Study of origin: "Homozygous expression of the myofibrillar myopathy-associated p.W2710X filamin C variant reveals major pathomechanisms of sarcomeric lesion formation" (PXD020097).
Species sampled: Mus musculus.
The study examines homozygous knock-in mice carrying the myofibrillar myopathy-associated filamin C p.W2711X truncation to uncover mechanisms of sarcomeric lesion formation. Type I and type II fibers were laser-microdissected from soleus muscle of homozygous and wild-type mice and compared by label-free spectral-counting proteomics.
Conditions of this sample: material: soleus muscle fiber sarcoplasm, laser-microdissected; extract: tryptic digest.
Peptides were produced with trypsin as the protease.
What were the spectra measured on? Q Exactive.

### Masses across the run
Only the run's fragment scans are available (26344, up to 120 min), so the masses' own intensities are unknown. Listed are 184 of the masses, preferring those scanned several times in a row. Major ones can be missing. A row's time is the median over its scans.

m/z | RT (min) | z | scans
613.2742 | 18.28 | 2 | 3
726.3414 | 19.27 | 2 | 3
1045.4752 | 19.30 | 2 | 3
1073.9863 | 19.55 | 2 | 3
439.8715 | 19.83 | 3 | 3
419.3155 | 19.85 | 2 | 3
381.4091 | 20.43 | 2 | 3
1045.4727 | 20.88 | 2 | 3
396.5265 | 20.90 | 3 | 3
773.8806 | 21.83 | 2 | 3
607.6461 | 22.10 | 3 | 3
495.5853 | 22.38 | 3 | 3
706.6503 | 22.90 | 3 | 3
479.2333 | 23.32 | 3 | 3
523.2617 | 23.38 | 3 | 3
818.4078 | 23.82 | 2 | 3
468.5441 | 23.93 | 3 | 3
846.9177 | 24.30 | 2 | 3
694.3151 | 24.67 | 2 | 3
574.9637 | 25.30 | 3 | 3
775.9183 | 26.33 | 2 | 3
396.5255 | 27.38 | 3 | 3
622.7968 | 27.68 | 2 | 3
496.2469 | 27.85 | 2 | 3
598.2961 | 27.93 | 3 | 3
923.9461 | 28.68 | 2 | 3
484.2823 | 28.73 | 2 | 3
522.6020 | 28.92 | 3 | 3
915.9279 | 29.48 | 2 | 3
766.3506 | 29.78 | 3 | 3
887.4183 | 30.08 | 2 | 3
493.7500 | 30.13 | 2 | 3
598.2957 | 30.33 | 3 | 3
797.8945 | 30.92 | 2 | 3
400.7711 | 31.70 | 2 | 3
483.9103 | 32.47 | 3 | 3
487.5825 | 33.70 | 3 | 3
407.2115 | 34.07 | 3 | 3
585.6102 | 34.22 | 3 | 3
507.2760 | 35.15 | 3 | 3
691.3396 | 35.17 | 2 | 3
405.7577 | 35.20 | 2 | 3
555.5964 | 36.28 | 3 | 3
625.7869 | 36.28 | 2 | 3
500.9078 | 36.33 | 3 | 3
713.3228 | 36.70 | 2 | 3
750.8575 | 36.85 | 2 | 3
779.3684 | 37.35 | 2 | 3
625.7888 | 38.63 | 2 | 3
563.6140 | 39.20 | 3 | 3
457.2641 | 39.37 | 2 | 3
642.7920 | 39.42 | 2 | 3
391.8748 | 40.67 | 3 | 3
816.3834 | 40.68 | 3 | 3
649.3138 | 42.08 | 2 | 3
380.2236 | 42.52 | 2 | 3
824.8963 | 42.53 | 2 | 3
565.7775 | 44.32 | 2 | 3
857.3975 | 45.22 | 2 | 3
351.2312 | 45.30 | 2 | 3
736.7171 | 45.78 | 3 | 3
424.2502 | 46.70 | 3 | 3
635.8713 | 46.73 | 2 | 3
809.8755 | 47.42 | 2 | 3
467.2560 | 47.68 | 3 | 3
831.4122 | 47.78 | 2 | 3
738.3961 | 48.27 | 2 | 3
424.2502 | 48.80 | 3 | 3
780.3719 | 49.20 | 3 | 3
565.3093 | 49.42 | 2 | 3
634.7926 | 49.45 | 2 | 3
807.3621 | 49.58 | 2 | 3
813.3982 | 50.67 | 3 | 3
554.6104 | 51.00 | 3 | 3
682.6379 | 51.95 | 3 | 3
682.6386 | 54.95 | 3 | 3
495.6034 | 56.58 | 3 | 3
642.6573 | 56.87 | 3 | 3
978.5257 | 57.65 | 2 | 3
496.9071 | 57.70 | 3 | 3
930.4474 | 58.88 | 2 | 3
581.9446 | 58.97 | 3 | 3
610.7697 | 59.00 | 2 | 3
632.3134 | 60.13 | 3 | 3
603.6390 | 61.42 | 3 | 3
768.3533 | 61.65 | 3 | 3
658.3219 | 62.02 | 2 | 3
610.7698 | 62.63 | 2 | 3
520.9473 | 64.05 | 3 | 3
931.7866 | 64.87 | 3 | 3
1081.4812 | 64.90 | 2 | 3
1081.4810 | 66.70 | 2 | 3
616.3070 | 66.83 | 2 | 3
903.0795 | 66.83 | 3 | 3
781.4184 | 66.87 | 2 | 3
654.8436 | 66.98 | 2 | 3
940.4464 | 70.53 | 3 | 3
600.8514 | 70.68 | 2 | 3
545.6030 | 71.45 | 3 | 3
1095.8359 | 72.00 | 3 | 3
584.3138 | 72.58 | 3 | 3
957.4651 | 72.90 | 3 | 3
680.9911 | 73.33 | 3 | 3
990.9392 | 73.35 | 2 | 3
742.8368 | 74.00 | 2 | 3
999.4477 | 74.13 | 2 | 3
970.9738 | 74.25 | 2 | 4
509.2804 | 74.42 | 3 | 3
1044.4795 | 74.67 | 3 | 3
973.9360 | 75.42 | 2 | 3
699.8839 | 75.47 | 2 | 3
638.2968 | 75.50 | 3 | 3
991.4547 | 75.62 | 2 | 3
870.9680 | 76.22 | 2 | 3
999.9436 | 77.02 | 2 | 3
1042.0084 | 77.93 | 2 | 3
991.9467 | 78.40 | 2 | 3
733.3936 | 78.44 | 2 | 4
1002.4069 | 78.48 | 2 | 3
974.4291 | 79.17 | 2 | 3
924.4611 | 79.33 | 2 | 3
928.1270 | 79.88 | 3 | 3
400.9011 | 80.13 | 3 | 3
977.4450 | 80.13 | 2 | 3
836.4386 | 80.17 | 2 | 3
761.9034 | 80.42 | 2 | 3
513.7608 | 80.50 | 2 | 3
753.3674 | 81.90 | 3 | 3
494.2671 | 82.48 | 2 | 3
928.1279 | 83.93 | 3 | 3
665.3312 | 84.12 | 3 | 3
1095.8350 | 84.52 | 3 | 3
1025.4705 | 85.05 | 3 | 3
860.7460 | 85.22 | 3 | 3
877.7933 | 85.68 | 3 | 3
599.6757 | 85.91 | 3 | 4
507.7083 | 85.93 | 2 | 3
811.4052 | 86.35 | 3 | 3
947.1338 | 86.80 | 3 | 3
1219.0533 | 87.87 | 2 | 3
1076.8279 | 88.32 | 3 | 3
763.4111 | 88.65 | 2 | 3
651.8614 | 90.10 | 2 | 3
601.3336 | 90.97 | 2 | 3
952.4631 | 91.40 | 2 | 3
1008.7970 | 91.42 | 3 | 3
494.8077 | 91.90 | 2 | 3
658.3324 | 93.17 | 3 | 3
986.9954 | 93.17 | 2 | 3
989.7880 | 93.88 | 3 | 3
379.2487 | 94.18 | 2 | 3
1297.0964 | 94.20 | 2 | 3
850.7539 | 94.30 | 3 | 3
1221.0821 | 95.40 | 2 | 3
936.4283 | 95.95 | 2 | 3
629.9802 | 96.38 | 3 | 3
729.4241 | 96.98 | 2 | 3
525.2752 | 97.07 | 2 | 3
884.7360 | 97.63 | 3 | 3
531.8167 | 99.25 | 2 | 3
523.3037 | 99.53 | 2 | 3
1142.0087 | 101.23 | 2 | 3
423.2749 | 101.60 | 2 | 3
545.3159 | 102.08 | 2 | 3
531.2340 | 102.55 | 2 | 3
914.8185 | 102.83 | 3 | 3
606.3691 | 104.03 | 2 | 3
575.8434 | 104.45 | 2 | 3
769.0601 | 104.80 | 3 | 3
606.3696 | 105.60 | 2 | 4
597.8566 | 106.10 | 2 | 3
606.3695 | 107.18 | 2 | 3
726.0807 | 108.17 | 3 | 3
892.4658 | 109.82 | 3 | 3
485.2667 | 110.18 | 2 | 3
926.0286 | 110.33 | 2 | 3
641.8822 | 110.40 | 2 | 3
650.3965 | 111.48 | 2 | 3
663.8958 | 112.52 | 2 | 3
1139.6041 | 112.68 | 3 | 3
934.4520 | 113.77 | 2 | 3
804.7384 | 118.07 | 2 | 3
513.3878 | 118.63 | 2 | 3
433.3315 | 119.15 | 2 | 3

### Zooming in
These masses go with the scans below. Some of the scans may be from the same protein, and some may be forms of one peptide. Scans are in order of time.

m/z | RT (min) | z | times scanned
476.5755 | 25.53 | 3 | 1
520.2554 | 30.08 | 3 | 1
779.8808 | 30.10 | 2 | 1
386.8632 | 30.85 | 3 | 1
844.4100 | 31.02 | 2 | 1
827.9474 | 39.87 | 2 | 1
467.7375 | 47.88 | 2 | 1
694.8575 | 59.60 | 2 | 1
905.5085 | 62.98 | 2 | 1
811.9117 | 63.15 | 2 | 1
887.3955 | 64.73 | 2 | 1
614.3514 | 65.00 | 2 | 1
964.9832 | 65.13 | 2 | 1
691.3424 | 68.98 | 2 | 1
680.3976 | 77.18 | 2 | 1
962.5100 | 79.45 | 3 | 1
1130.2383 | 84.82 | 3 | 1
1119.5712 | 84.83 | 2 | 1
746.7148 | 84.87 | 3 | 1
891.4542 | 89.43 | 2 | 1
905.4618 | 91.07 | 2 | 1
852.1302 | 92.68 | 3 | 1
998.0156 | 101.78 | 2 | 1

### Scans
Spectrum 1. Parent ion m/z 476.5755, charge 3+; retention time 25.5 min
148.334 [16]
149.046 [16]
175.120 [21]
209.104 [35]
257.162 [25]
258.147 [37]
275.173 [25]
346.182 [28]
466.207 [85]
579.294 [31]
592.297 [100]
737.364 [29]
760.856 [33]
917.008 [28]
Candidate: AHEGALTGVTTDQK
Probability correct: 90%
Source protein: Titin (Ttn, A2ASS6)
Peak annotations:
275.173 → y2+
592.297 → y5+
346.182 → y6++
209.104 → b2+
466.207 → b5+
579.294 → b6+
737.364 → b8+
257.162 → y2-H2O+
258.147 → y2-NH3+

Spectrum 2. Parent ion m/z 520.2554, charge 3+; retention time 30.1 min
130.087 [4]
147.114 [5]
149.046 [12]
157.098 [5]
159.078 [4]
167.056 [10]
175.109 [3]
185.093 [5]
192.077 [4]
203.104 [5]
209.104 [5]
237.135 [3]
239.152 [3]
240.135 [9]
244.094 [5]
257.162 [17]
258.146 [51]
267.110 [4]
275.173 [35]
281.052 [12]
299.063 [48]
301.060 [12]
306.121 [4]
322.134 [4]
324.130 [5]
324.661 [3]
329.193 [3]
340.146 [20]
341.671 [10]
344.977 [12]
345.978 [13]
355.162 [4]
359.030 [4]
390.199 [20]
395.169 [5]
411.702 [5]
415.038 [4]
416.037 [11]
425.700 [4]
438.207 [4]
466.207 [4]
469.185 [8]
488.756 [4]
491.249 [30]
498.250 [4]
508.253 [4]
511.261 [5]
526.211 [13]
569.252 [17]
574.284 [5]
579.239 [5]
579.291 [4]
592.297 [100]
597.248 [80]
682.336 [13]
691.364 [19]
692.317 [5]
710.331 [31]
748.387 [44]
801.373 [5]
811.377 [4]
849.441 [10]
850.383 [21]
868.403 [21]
Relative to scan 1, this peptide measures about 131.04 Da heavier. Shared peaks include scan 1's y2+ and y5+. Shifted by that mass: scan 1's b2+ to 340.146 (b3+ here), b5+ to 597.248 (b6+ here), b6+ to 710.331 (b7+ here), b8+ to 868.403 (b9+ here).
Candidate: MAHEGALTGVTTDQK
Probability correct: 99%
Source protein: Titin (Ttn, A2ASS6)
Peak annotations:
147.114 → y1+
275.173 → y2+
390.199 → y3+
491.249 → y4+
592.297 → y5+
691.364 → y6+
748.387 → y7+
849.441 → y8+
340.146 → b3+
469.185 → b4+
526.211 → b5+
597.248 → b6+
710.331 → b7+
811.377 → b8+
868.403 → b9+
130.087 → y1-NH3+
257.162 → y2-H2O+
258.146 → y2-NH3+
574.284 → y5-H2O+
322.134 → b3-H2O+
579.239 → b6-H2O+
692.317 → b7-H2O+
425.700 → b9-H2O++
569.252 → a6+
682.336 → a7+
157.098 → int. GV
159.078 → int. TG
175.109 → int. TT-CO
185.093 → int. TT-H2O
203.104 → int. TT
209.104 → int. AH
244.094 → int. DQ
267.110 → int. HE
306.121 → int. HEG-H2O
324.130 → int. HEG
395.169 → int. AHEG

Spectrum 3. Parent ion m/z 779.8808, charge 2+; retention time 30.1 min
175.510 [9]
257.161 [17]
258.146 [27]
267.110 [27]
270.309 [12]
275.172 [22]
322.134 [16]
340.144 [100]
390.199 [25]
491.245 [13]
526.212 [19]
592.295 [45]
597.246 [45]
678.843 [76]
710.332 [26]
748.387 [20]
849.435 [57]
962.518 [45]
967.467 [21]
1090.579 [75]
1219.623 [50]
Same neutral mass as scan 2, in a different charge state and at about the same time. The peaks in common include that scan's b6+, b7+, y2+, y3+, y4+, y5+, y7+ and y8+.
Candidate: MAHEGALTGVTTDQK
Probability correct: 99%
Source protein: Titin (Ttn, A2ASS6)
Peak annotations:
275.172 → y2+
390.199 → y3+
491.245 → y4+
592.295 → y5+
748.387 → y7+
849.435 → y8+
962.518 → y9+
1090.579 → y11+
1219.623 → y12+
678.843 → y13++
340.144 → b3+
526.212 → b5+
597.246 → b6+
710.332 → b7+
967.467 → b10+
257.161 → y2-H2O+
258.146 → y2-NH3+
322.134 → b3-H2O+
267.110 → int. HE

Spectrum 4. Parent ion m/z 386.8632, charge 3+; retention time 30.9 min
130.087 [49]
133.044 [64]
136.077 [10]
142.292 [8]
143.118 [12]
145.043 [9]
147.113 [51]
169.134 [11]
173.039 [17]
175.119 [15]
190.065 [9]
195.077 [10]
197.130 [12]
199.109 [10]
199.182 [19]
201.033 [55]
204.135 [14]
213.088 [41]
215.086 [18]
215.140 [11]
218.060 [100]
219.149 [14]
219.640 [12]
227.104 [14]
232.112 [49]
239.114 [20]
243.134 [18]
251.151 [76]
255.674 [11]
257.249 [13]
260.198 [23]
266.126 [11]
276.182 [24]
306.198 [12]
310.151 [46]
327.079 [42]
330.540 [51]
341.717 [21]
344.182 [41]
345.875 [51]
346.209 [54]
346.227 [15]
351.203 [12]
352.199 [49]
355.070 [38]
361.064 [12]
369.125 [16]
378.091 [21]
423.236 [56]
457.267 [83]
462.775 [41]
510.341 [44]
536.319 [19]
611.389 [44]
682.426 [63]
Candidate: C(+57.02)GC(+57.02)VATHLLK
Probability correct: 99%
Source protein: Titin (Ttn, A2ASS6)
Peak annotations:
147.113 → y1+
260.198 → y2+
510.341 → y4+
255.674 → y4++
611.389 → y5+
306.198 → y5++
682.426 → y6+
341.717 → y6++
218.060 → b2+
378.091 → b3+
130.087 → y1-NH3+
133.044 → a1+
190.065 → a2+
310.151 → int. ATH
352.199 → int. THL
423.236 → int. ATHL

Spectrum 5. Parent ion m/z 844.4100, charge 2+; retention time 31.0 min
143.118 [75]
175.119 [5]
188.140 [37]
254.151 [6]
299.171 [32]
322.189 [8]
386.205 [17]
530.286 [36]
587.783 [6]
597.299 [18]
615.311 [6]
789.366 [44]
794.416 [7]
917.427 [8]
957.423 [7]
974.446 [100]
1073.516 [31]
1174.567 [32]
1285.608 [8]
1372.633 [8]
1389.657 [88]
Candidate: (+57.02)-IQSQTVGQGSDAHFR
Probability correct: 70%
Close rivals: anything else (30%)
Source protein: Titin (Ttn, A2ASS6), if the peptide is right
Peak annotations:
175.119 → y1+
322.189 → y2+
530.286 → y4+
789.366 → y7+
917.427 → y8+
974.446 → y9+
1073.516 → y10+
1174.567 → y11+
587.783 → y11++
1389.657 → y13+
299.171 → b2+
386.205 → b3+
615.311 → b5+
957.423 → y9-NH3+
1372.633 → y13-NH3+
597.299 → b5-H2O+
143.118 → a1+

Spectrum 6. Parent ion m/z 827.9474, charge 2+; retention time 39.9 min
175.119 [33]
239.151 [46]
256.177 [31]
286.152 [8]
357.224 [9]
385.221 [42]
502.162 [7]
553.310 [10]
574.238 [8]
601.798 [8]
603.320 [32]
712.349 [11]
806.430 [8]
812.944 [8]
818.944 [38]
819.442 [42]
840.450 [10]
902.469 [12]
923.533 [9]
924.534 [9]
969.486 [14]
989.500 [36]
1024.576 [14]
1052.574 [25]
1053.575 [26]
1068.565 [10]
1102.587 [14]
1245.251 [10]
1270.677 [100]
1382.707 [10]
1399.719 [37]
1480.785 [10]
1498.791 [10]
Candidate: VREPAISAVEQTAQR
Probability correct: 99%
Source protein: Titin (Ttn, A2ASS6)
Peak annotations:
175.119 → y1+
603.320 → y5+
902.469 → y8+
989.500 → y9+
1102.587 → y10+
1270.677 → y12+
1399.719 → y13+
256.177 → b2+
385.221 → b3+
553.310 → b5+
923.533 → b9+
1052.574 → b10+
1480.785 → b14+
286.152 → y2-NH3+
239.151 → b2-NH3+
357.224 → a3+
1024.576 → a10+
818.944 → parent-H2O++
819.442 → parent-NH3++
924.534 → b9+ isotope
1053.575 → b10+ isotope

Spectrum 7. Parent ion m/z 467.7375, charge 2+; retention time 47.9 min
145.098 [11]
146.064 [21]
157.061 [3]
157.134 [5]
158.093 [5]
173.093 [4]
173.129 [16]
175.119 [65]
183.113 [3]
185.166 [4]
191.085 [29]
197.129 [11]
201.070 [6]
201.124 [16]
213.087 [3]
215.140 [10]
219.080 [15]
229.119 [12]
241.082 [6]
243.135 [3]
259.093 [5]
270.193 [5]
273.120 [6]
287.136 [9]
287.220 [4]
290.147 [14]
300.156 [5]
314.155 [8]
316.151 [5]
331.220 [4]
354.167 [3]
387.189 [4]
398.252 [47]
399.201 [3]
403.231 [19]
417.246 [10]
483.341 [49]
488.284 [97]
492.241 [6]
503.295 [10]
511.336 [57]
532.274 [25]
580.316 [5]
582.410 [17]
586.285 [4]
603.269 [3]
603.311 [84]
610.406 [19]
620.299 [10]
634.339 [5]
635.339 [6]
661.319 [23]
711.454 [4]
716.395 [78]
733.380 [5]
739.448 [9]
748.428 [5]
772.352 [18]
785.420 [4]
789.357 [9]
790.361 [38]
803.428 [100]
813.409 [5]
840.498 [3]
Candidate: MSLDAIER
Probability correct: 99%
Source protein: Carnitine O-palmitoyltransferase 1, muscle isoform (Cpt1b, Q924X2)
Peak annotations:
175.119 → y1+
417.246 → y3+
488.284 → y4+
603.311 → y5+
716.395 → y6+
803.428 → y7+
219.080 → b2+
158.093 → y1-NH3+
287.136 → y2-NH3+
586.285 → y5-NH3+
785.420 → y7-H2O+
201.070 → b2-H2O+
314.155 → b3-H2O+
191.085 → a2+
173.129 → int. SL-CO
183.113 → int. SL-H2O
201.124 → int. SL
215.140 → int. IE-CO
229.119 → int. LD
243.135 → int. IE
300.156 → int. LDA
316.151 → int. SLD
387.189 → int. SLDA
Likely also present: RIQLVEEELDR, charge 3, m/z 467.26; its peaks: b2+ 270.193, y2+ 290.147, b3+ 398.252, y3+ 403.231, b4+ 511.336, y4+ 532.274, b5+ 610.406, y5+ 661.319, b6+ 739.448, y6+ 790.361

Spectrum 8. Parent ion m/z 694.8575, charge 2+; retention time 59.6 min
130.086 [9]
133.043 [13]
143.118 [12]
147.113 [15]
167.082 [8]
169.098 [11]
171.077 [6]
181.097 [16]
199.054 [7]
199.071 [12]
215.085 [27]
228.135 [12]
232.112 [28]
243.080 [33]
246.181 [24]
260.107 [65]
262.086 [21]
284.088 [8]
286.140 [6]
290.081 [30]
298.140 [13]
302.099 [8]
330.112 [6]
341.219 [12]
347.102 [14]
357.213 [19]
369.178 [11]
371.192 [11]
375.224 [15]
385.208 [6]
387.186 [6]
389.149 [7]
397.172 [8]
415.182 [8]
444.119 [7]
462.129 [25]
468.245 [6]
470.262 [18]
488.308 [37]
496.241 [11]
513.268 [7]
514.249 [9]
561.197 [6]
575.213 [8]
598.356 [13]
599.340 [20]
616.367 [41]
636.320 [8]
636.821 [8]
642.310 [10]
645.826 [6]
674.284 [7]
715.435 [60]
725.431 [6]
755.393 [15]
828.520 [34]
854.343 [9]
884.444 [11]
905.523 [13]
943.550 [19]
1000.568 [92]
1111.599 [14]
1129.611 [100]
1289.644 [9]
Candidate: VC(+57.02)EGDIVQLEVK
Probability correct: 99%
Source protein: Titin (Ttn, A2ASS6)
Peak annotations:
147.113 → y1+
246.181 → y2+
375.224 → y3+
488.308 → y4+
616.367 → y5+
715.435 → y6+
828.520 → y7+
943.550 → y8+
1000.568 → y9+
1129.611 → y10+
1289.644 → y11+
260.107 → b2+
389.149 → b3+
561.197 → b5+
674.284 → b6+
130.086 → y1-NH3+
357.213 → y3-H2O+
598.356 → y5-H2O+
599.340 → y5-NH3+
1111.599 → y10-H2O+
636.320 → y11-H2O++
232.112 → a2+
228.135 → int. VQ
262.086 → int. C(+57.02)E-CO
284.088 → int. EGD-H2O
286.140 → int. GDI
290.081 → int. C(+57.02)E
302.099 → int. EGD
341.219 → int. IVQ
347.102 → int. C(+57.02)EG
371.192 → int. QLE
385.208 → int. GDIV
415.182 → int. EGDI
462.129 → int. C(+57.02)EGD
470.262 → int. VQLE
133.043 → immonium C(cam)
636.821 → y11-H2O++ isotope

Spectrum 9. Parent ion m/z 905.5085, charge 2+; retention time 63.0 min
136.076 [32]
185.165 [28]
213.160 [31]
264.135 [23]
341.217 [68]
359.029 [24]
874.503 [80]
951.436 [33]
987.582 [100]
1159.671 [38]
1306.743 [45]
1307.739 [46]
Candidate: VIQYFATIAATGDLAKK
Probability correct: 90%
Source protein: Myosin-3 (Myh3, P13541)
Peak annotations:
874.503 → y9+
987.582 → y10+
1159.671 → y12+
1306.743 → y13+
213.160 → b2+
341.217 → b3+
185.165 → a2+
136.076 → immonium Y
1307.739 → y13+ isotope

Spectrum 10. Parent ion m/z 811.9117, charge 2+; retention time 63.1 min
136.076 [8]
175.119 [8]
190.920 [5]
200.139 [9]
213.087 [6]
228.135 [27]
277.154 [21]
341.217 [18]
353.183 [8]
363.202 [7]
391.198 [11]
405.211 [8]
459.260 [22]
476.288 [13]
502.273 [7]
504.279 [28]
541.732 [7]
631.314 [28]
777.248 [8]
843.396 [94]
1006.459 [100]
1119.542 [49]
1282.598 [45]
Candidate: AGVIYIYPDEAAANR
Probability correct: 99%
Source protein: AMP deaminase 1 (Ampd1, Q3V1D3)
Peak annotations:
175.119 → y1+
502.273 → y5+
631.314 → y6+
843.396 → y8+
1006.459 → y9+
1119.542 → y10+
1282.598 → y11+
228.135 → b3+
341.217 → b4+
504.279 → b5+
200.139 → a3+
476.288 → a5+
213.087 → int. PD
277.154 → int. IY
136.076 → immonium Y

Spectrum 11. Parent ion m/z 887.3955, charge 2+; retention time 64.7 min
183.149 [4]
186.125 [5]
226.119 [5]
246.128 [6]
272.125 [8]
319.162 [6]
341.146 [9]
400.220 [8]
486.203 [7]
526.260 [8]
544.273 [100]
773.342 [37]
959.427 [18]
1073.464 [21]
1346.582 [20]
Candidate: GVDGVC(+57.02)LNWGGDPQDGK
Probability correct: 90%
Source protein: Pre-B-cell leukemia transcription factor-interacting protein 1 (Pbxip1, Q3TVI8)
Peak annotations:
319.162 → y3+
544.273 → y5+
773.342 → y8+
959.427 → y9+
1073.464 → y10+
1346.582 → y12+
272.125 → b3+
186.125 → y2-H2O+
526.260 → y5-H2O+
226.119 → int. PQ
341.146 → int. DPQ

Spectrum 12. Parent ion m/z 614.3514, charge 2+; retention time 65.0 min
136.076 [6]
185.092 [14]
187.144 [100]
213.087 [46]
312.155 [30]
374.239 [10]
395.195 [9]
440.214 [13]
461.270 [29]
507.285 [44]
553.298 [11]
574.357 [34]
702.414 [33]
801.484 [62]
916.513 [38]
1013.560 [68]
Candidate: TIPDVQISLGGK
Probability correct: 99%
Source protein: Titin (Ttn, A2ASS6)
Peak annotations:
374.239 → y4+
461.270 → y5+
574.357 → y6+
702.414 → y7+
801.484 → y8+
916.513 → y9+
1013.560 → y10+
507.285 → y10++
187.144 → a2+
185.092 → int. PD-CO
213.087 → int. PD
312.155 → int. PDV
440.214 → int. PDVQ
553.298 → int. PDVQI

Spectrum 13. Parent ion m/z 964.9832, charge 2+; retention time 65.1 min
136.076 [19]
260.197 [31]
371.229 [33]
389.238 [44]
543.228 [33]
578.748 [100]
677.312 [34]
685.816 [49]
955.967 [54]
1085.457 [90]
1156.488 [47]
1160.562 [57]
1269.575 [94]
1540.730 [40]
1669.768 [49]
Candidate: (+57.02)-RTEEGYYEAITAVELK
Probability correct: 10%
Close rivals: RTEEGYYE(+57.02)AITAVELK (5%); RTEE(+57.02)GYYEAITAVELK (5%); RTE(+57.02)EGYYEAITAVELK (5%); anything else (75%)
Source protein: Titin (Ttn, A2ASS6), if the peptide is right
Peak annotations (first sequence):
260.197 → y2+
389.238 → y3+
1085.457 → b8+
543.228 → b8++
1156.488 → b9+
578.748 → b9++
1269.575 → b10+
685.816 → b11++
1540.730 → b13+
1669.768 → b14+
371.229 → y3-H2O+
955.967 → parent-H2O++
136.076 → immonium Y

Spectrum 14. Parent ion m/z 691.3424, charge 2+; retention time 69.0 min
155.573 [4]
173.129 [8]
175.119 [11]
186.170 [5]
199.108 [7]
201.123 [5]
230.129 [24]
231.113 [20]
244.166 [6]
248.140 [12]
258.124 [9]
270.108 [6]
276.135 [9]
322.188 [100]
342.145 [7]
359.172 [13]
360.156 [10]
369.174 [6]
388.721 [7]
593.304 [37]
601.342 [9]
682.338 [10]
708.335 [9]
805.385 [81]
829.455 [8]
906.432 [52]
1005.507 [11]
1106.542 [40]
Candidate: QFTVTPDGVDFR
Probability correct: 99%
Source protein: Carnitine O-palmitoyltransferase 1, muscle isoform (Cpt1b, Q924X2)
Peak annotations:
175.119 → y1+
322.188 → y2+
593.304 → y5+
708.335 → y6+
805.385 → y7+
906.432 → y8+
1005.507 → y9+
1106.542 → y10+
276.135 → b2+
258.124 → b2-H2O+
359.172 → b3-H2O+
360.156 → b3-NH3+
248.140 → a2+
682.338 → parent-H2O++
173.129 → int. TV-CO
199.108 → int. TP
201.123 → int. TV
270.108 → int. PDG

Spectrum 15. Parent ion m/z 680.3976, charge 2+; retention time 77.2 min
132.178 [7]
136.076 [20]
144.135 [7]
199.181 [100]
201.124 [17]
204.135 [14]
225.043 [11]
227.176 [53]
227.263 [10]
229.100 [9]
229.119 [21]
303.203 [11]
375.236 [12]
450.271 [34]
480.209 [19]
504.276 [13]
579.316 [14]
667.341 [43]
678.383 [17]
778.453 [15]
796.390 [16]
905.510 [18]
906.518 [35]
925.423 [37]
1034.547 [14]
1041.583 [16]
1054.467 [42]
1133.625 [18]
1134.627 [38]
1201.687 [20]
Candidate: not identified

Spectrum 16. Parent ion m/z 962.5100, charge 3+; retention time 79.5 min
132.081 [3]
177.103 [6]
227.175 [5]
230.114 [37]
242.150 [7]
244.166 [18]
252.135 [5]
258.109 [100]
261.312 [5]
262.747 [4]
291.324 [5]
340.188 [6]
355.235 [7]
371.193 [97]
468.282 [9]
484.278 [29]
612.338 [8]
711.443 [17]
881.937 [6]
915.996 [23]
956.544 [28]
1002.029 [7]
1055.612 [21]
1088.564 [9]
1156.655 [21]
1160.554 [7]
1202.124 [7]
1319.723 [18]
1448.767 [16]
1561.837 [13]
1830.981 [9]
Candidate: (+57.02)-AELIQVTAGDPATLEYTVSGTPELKPK
Probability correct: 70%
Close rivals: anything else (30%)
Source protein: Titin (Ttn, A2ASS6), if the peptide is right
Peak annotations:
244.166 → y2+
711.443 → y6+
956.544 → y9+
1055.612 → y10+
1156.655 → y11+
1319.723 → y12+
1448.767 → y13+
1561.837 → y14+
1830.981 → y17+
915.996 → y17++
1002.029 → y19++
258.109 → b2+
371.193 → b3+
484.278 → b4+
612.338 → b5+
355.235 → y3-NH3+
230.114 → a2+
227.175 → int. LI
242.150 → int. IQ
340.188 → int. PEL
468.282 → int. PELK

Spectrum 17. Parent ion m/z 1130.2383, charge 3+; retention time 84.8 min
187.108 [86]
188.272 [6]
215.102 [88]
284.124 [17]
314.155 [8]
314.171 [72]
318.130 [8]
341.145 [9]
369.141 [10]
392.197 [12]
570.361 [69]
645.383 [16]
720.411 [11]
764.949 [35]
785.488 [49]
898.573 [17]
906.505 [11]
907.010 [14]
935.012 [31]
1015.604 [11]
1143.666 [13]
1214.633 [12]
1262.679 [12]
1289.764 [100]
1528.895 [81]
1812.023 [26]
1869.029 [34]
Candidate: DVVMTDTSITEEQAGPGEPAAPFFISKPVVQK
Probability correct: 90%
Source protein: Titin (Ttn, A2ASS6)
Peak annotations:
570.361 → y5+
785.488 → y7+
898.573 → y8+
1289.764 → y11+
645.383 → y11++
1528.895 → y14+
764.949 → y14++
906.505 → y17++
1869.029 → y18+
935.012 → y18++
215.102 → b2+
314.171 → b3+
187.108 → a2+
284.124 → int. PGE
318.130 → int. TDT
341.145 → int. GPGE
392.197 → int. PFF
720.411 → int. PFFISK
907.010 → y17++ isotope

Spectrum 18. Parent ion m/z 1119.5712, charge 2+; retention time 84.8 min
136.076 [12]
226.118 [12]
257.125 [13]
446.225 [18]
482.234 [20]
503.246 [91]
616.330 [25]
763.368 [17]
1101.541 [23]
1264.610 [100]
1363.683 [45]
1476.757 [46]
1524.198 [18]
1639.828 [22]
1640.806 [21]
Candidate: GSVAGGAVYLVYDQELLGPSDK
Probability correct: 90%
Source protein: MICOS complex subunit MIC13 (Micos13, Q8R404)
Peak annotations:
446.225 → y4+
503.246 → y5+
616.330 → y6+
1101.541 → y10+
1264.610 → y11+
1363.683 → y12+
1476.757 → y13+
1639.828 → y14+
226.118 → b3-H2O+
482.234 → b7-H2O+
257.125 → int. AGGA
136.076 → immonium Y

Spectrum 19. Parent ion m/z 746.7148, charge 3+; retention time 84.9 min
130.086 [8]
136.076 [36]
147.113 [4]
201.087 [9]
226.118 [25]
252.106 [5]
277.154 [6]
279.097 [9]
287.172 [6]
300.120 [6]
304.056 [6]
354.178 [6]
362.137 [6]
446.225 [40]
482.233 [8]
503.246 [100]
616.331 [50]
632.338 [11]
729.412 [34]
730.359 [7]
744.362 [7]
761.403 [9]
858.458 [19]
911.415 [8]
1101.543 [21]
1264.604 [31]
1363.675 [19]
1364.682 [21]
The same neutral mass as scan 18, at another charge and at about the same time. Recurring here: that scan's y4+, y5+, y6+, y10+, y11+ and y12+.
Candidate: GSVAGGAVYLVYDQELLGPSDK
Probability correct: 90%
Source protein: MICOS complex subunit MIC13 (Micos13, Q8R404)
Peak annotations:
147.113 → y1+
446.225 → y4+
503.246 → y5+
616.331 → y6+
729.412 → y7+
858.458 → y8+
1101.543 → y10+
1264.604 → y11+
1363.675 → y12+
130.086 → y1-NH3+
226.118 → b3-H2O+
354.178 → b5-H2O+
482.233 → b7-H2O+
744.362 → b9-H2O+
277.154 → int. YL
279.097 → int. YD
300.120 → int. PSD
136.076 → immonium Y
1364.682 → y12+ isotope

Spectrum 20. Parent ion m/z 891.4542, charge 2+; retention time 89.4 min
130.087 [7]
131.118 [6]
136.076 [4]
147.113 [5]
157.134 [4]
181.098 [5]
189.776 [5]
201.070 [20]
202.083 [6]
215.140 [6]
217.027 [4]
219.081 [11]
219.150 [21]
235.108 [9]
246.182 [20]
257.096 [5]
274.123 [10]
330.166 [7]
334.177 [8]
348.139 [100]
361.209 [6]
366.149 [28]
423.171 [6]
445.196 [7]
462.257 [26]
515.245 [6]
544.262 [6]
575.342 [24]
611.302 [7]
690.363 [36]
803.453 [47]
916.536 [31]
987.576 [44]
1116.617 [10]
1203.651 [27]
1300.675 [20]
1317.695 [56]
Candidate: MSFVNSEAILDITDVK
Probability correct: 99%
Source protein: Titin (Ttn, A2ASS6)
Peak annotations:
147.113 → y1+
246.182 → y2+
361.209 → y3+
462.257 → y4+
575.342 → y5+
690.363 → y6+
803.453 → y7+
916.536 → y8+
987.576 → y9+
1116.617 → y10+
1203.651 → y11+
1317.695 → y12+
219.081 → b2+
366.149 → b3+
130.087 → y1-NH3+
1300.675 → y12-NH3+
201.070 → b2-H2O+
348.139 → b3-H2O+
202.083 → int. NS
215.140 → int. IT
235.108 → int. SF
330.166 → int. DIT
334.177 → int. SFV
445.196 → int. DITD

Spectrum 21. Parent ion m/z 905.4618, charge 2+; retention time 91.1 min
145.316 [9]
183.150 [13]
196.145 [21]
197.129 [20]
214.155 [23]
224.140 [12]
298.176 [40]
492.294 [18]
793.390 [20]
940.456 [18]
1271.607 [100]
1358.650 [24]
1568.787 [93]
Candidate: QLPLSPAYFGEDGIFR
Probability correct: 90%
Source protein: Pre-B-cell leukemia transcription factor-interacting protein 1 (Pbxip1, Q3TVI8)
Peak annotations:
492.294 → y4+
793.390 → y7+
940.456 → y8+
1271.607 → y11+
1358.650 → y12+
1568.787 → y14+
224.140 → b2-H2O+
214.155 → a2+
298.176 → int. PLS

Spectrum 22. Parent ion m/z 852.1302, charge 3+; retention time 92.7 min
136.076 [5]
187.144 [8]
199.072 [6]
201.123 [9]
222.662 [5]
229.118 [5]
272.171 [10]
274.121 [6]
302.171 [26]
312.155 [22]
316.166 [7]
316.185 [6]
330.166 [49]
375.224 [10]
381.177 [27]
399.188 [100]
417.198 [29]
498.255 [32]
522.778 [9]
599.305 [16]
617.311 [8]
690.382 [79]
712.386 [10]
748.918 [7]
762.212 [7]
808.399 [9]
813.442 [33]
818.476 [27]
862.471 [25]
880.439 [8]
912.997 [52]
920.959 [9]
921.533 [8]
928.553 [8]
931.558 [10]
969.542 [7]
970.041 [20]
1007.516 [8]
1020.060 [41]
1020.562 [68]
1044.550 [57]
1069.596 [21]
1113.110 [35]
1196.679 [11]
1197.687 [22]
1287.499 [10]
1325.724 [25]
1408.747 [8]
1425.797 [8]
Candidate: (+27.99)-STISVTLTVEAVEHQIKPAFVEK
Probability correct: 80%
Close rivals: anything else (20%)
Source protein: Titin (Ttn, A2ASS6), if the peptide is right
Peak annotations:
375.224 → y3+
690.382 → y6+
818.476 → y7+
931.558 → y8+
1196.679 → y10+
1325.724 → y11+
862.471 → y15++
912.997 → y16++
969.542 → y17++
1020.060 → y18++
1069.596 → y19++
1113.110 → y20++
330.166 → b3+
417.198 → b4+
617.311 → b6+
199.072 → b2-H2O+
312.155 → b3-H2O+
399.188 → b4-H2O+
498.255 → b5-H2O+
599.305 → b6-H2O+
712.386 → b7-H2O+
813.442 → b8-H2O+
302.171 → a3+
201.123 → int. IS
229.118 → int. VE
316.166 → int. PAF
316.185 → int. TLT
1020.562 → y18++ isotope

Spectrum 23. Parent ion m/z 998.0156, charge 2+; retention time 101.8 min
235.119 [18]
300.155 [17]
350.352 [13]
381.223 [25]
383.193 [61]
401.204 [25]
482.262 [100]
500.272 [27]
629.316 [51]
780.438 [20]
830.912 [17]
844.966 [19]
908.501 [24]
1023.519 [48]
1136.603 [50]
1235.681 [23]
Candidate: (+27.99)-SIATVEMVIDGATGQLPHK
Probability correct: 90%
Source protein: Titin (Ttn, A2ASS6)
Peak annotations:
381.223 → y3+
780.438 → y7+
908.501 → y9+
1023.519 → y10+
1136.603 → y11+
1235.681 → y12+
300.155 → b3+
401.204 → b4+
500.272 → b5+
629.316 → b6+
383.193 → b4-H2O+
482.262 → b5-H2O+
235.119 → int. PH

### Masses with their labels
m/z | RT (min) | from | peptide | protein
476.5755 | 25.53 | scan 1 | AHEGALTGVTTDQK | Ttn
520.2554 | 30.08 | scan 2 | MAHEGALTGVTTDQK | Ttn
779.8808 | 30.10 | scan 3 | MAHEGALTGVTTDQK | Ttn
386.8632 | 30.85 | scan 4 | C(+57.02)GC(+57.02)VATHLLK | Ttn
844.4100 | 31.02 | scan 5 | (+57.02)-IQSQTVGQGSDAHFR (uncertain) | Ttn, if the peptide is right
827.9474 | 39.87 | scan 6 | VREPAISAVEQTAQR | Ttn
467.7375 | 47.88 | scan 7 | MSLDAIER | Cpt1b
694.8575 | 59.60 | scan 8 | VC(+57.02)EGDIVQLEVK | Ttn
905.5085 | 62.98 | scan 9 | VIQYFATIAATGDLAKK | Myh3
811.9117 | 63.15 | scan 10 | AGVIYIYPDEAAANR | Ampd1
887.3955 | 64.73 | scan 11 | GVDGVC(+57.02)LNWGGDPQDGK | Pbxip1
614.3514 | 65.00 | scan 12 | TIPDVQISLGGK | Ttn
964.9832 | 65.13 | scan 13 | (+57.02)-RTEEGYYEAITAVELK (only a guess) | Ttn, if the peptide is right
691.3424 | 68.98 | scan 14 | QFTVTPDGVDFR | Cpt1b
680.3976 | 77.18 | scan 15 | not assigned | -
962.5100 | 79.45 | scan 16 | (+57.02)-AELIQVTAGDPATLEYTVSGTPELKPK (uncertain) | Ttn, if the peptide is right
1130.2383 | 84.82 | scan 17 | DVVMTDTSITEEQAGPGEPAAPFFISKPVVQK | Ttn
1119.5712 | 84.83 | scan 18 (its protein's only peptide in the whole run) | GSVAGGAVYLVYDQELLGPSDK | Micos13 (rests on one peptide)
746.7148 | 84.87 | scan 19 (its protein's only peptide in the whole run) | GSVAGGAVYLVYDQELLGPSDK | Micos13 (rests on one peptide)
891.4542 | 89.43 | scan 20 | MSFVNSEAILDITDVK | Ttn
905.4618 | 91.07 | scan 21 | QLPLSPAYFGEDGIFR | Pbxip1
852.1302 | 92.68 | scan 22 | (+27.99)-STISVTLTVEAVEHQIKPAFVEK (uncertain) | Ttn, if the peptide is right
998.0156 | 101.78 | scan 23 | (+27.99)-SIATVEMVIDGATGQLPHK | Ttn

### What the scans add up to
- Scans 1, 2, 3, 4, 6, 8, 12, 17, 20 and 23: 9 peptides of Titin (Ttn, A2ASS6). These scans cover residues 233-251, 437-451, 1063-1094, 1828-1842, 2373-2384, 4674-4689, 4800-4809 and 4870-4881 of its 35213 residues. Scans 5, 13, 16 and 22 may belong here too.
- Scans 7 and 14: 2 peptides of Carnitine O-palmitoyltransferase 1, muscle isoform (Cpt1b, Q924X2). These scans cover residues 11-22 and 407-414 of its 772 residues.
- Scans 11 and 21: 2 peptides of Pre-B-cell leukemia transcription factor-interacting protein 1 (Pbxip1, Q3TVI8). These scans cover residues 348-364 and 631-646 of its 727 residues.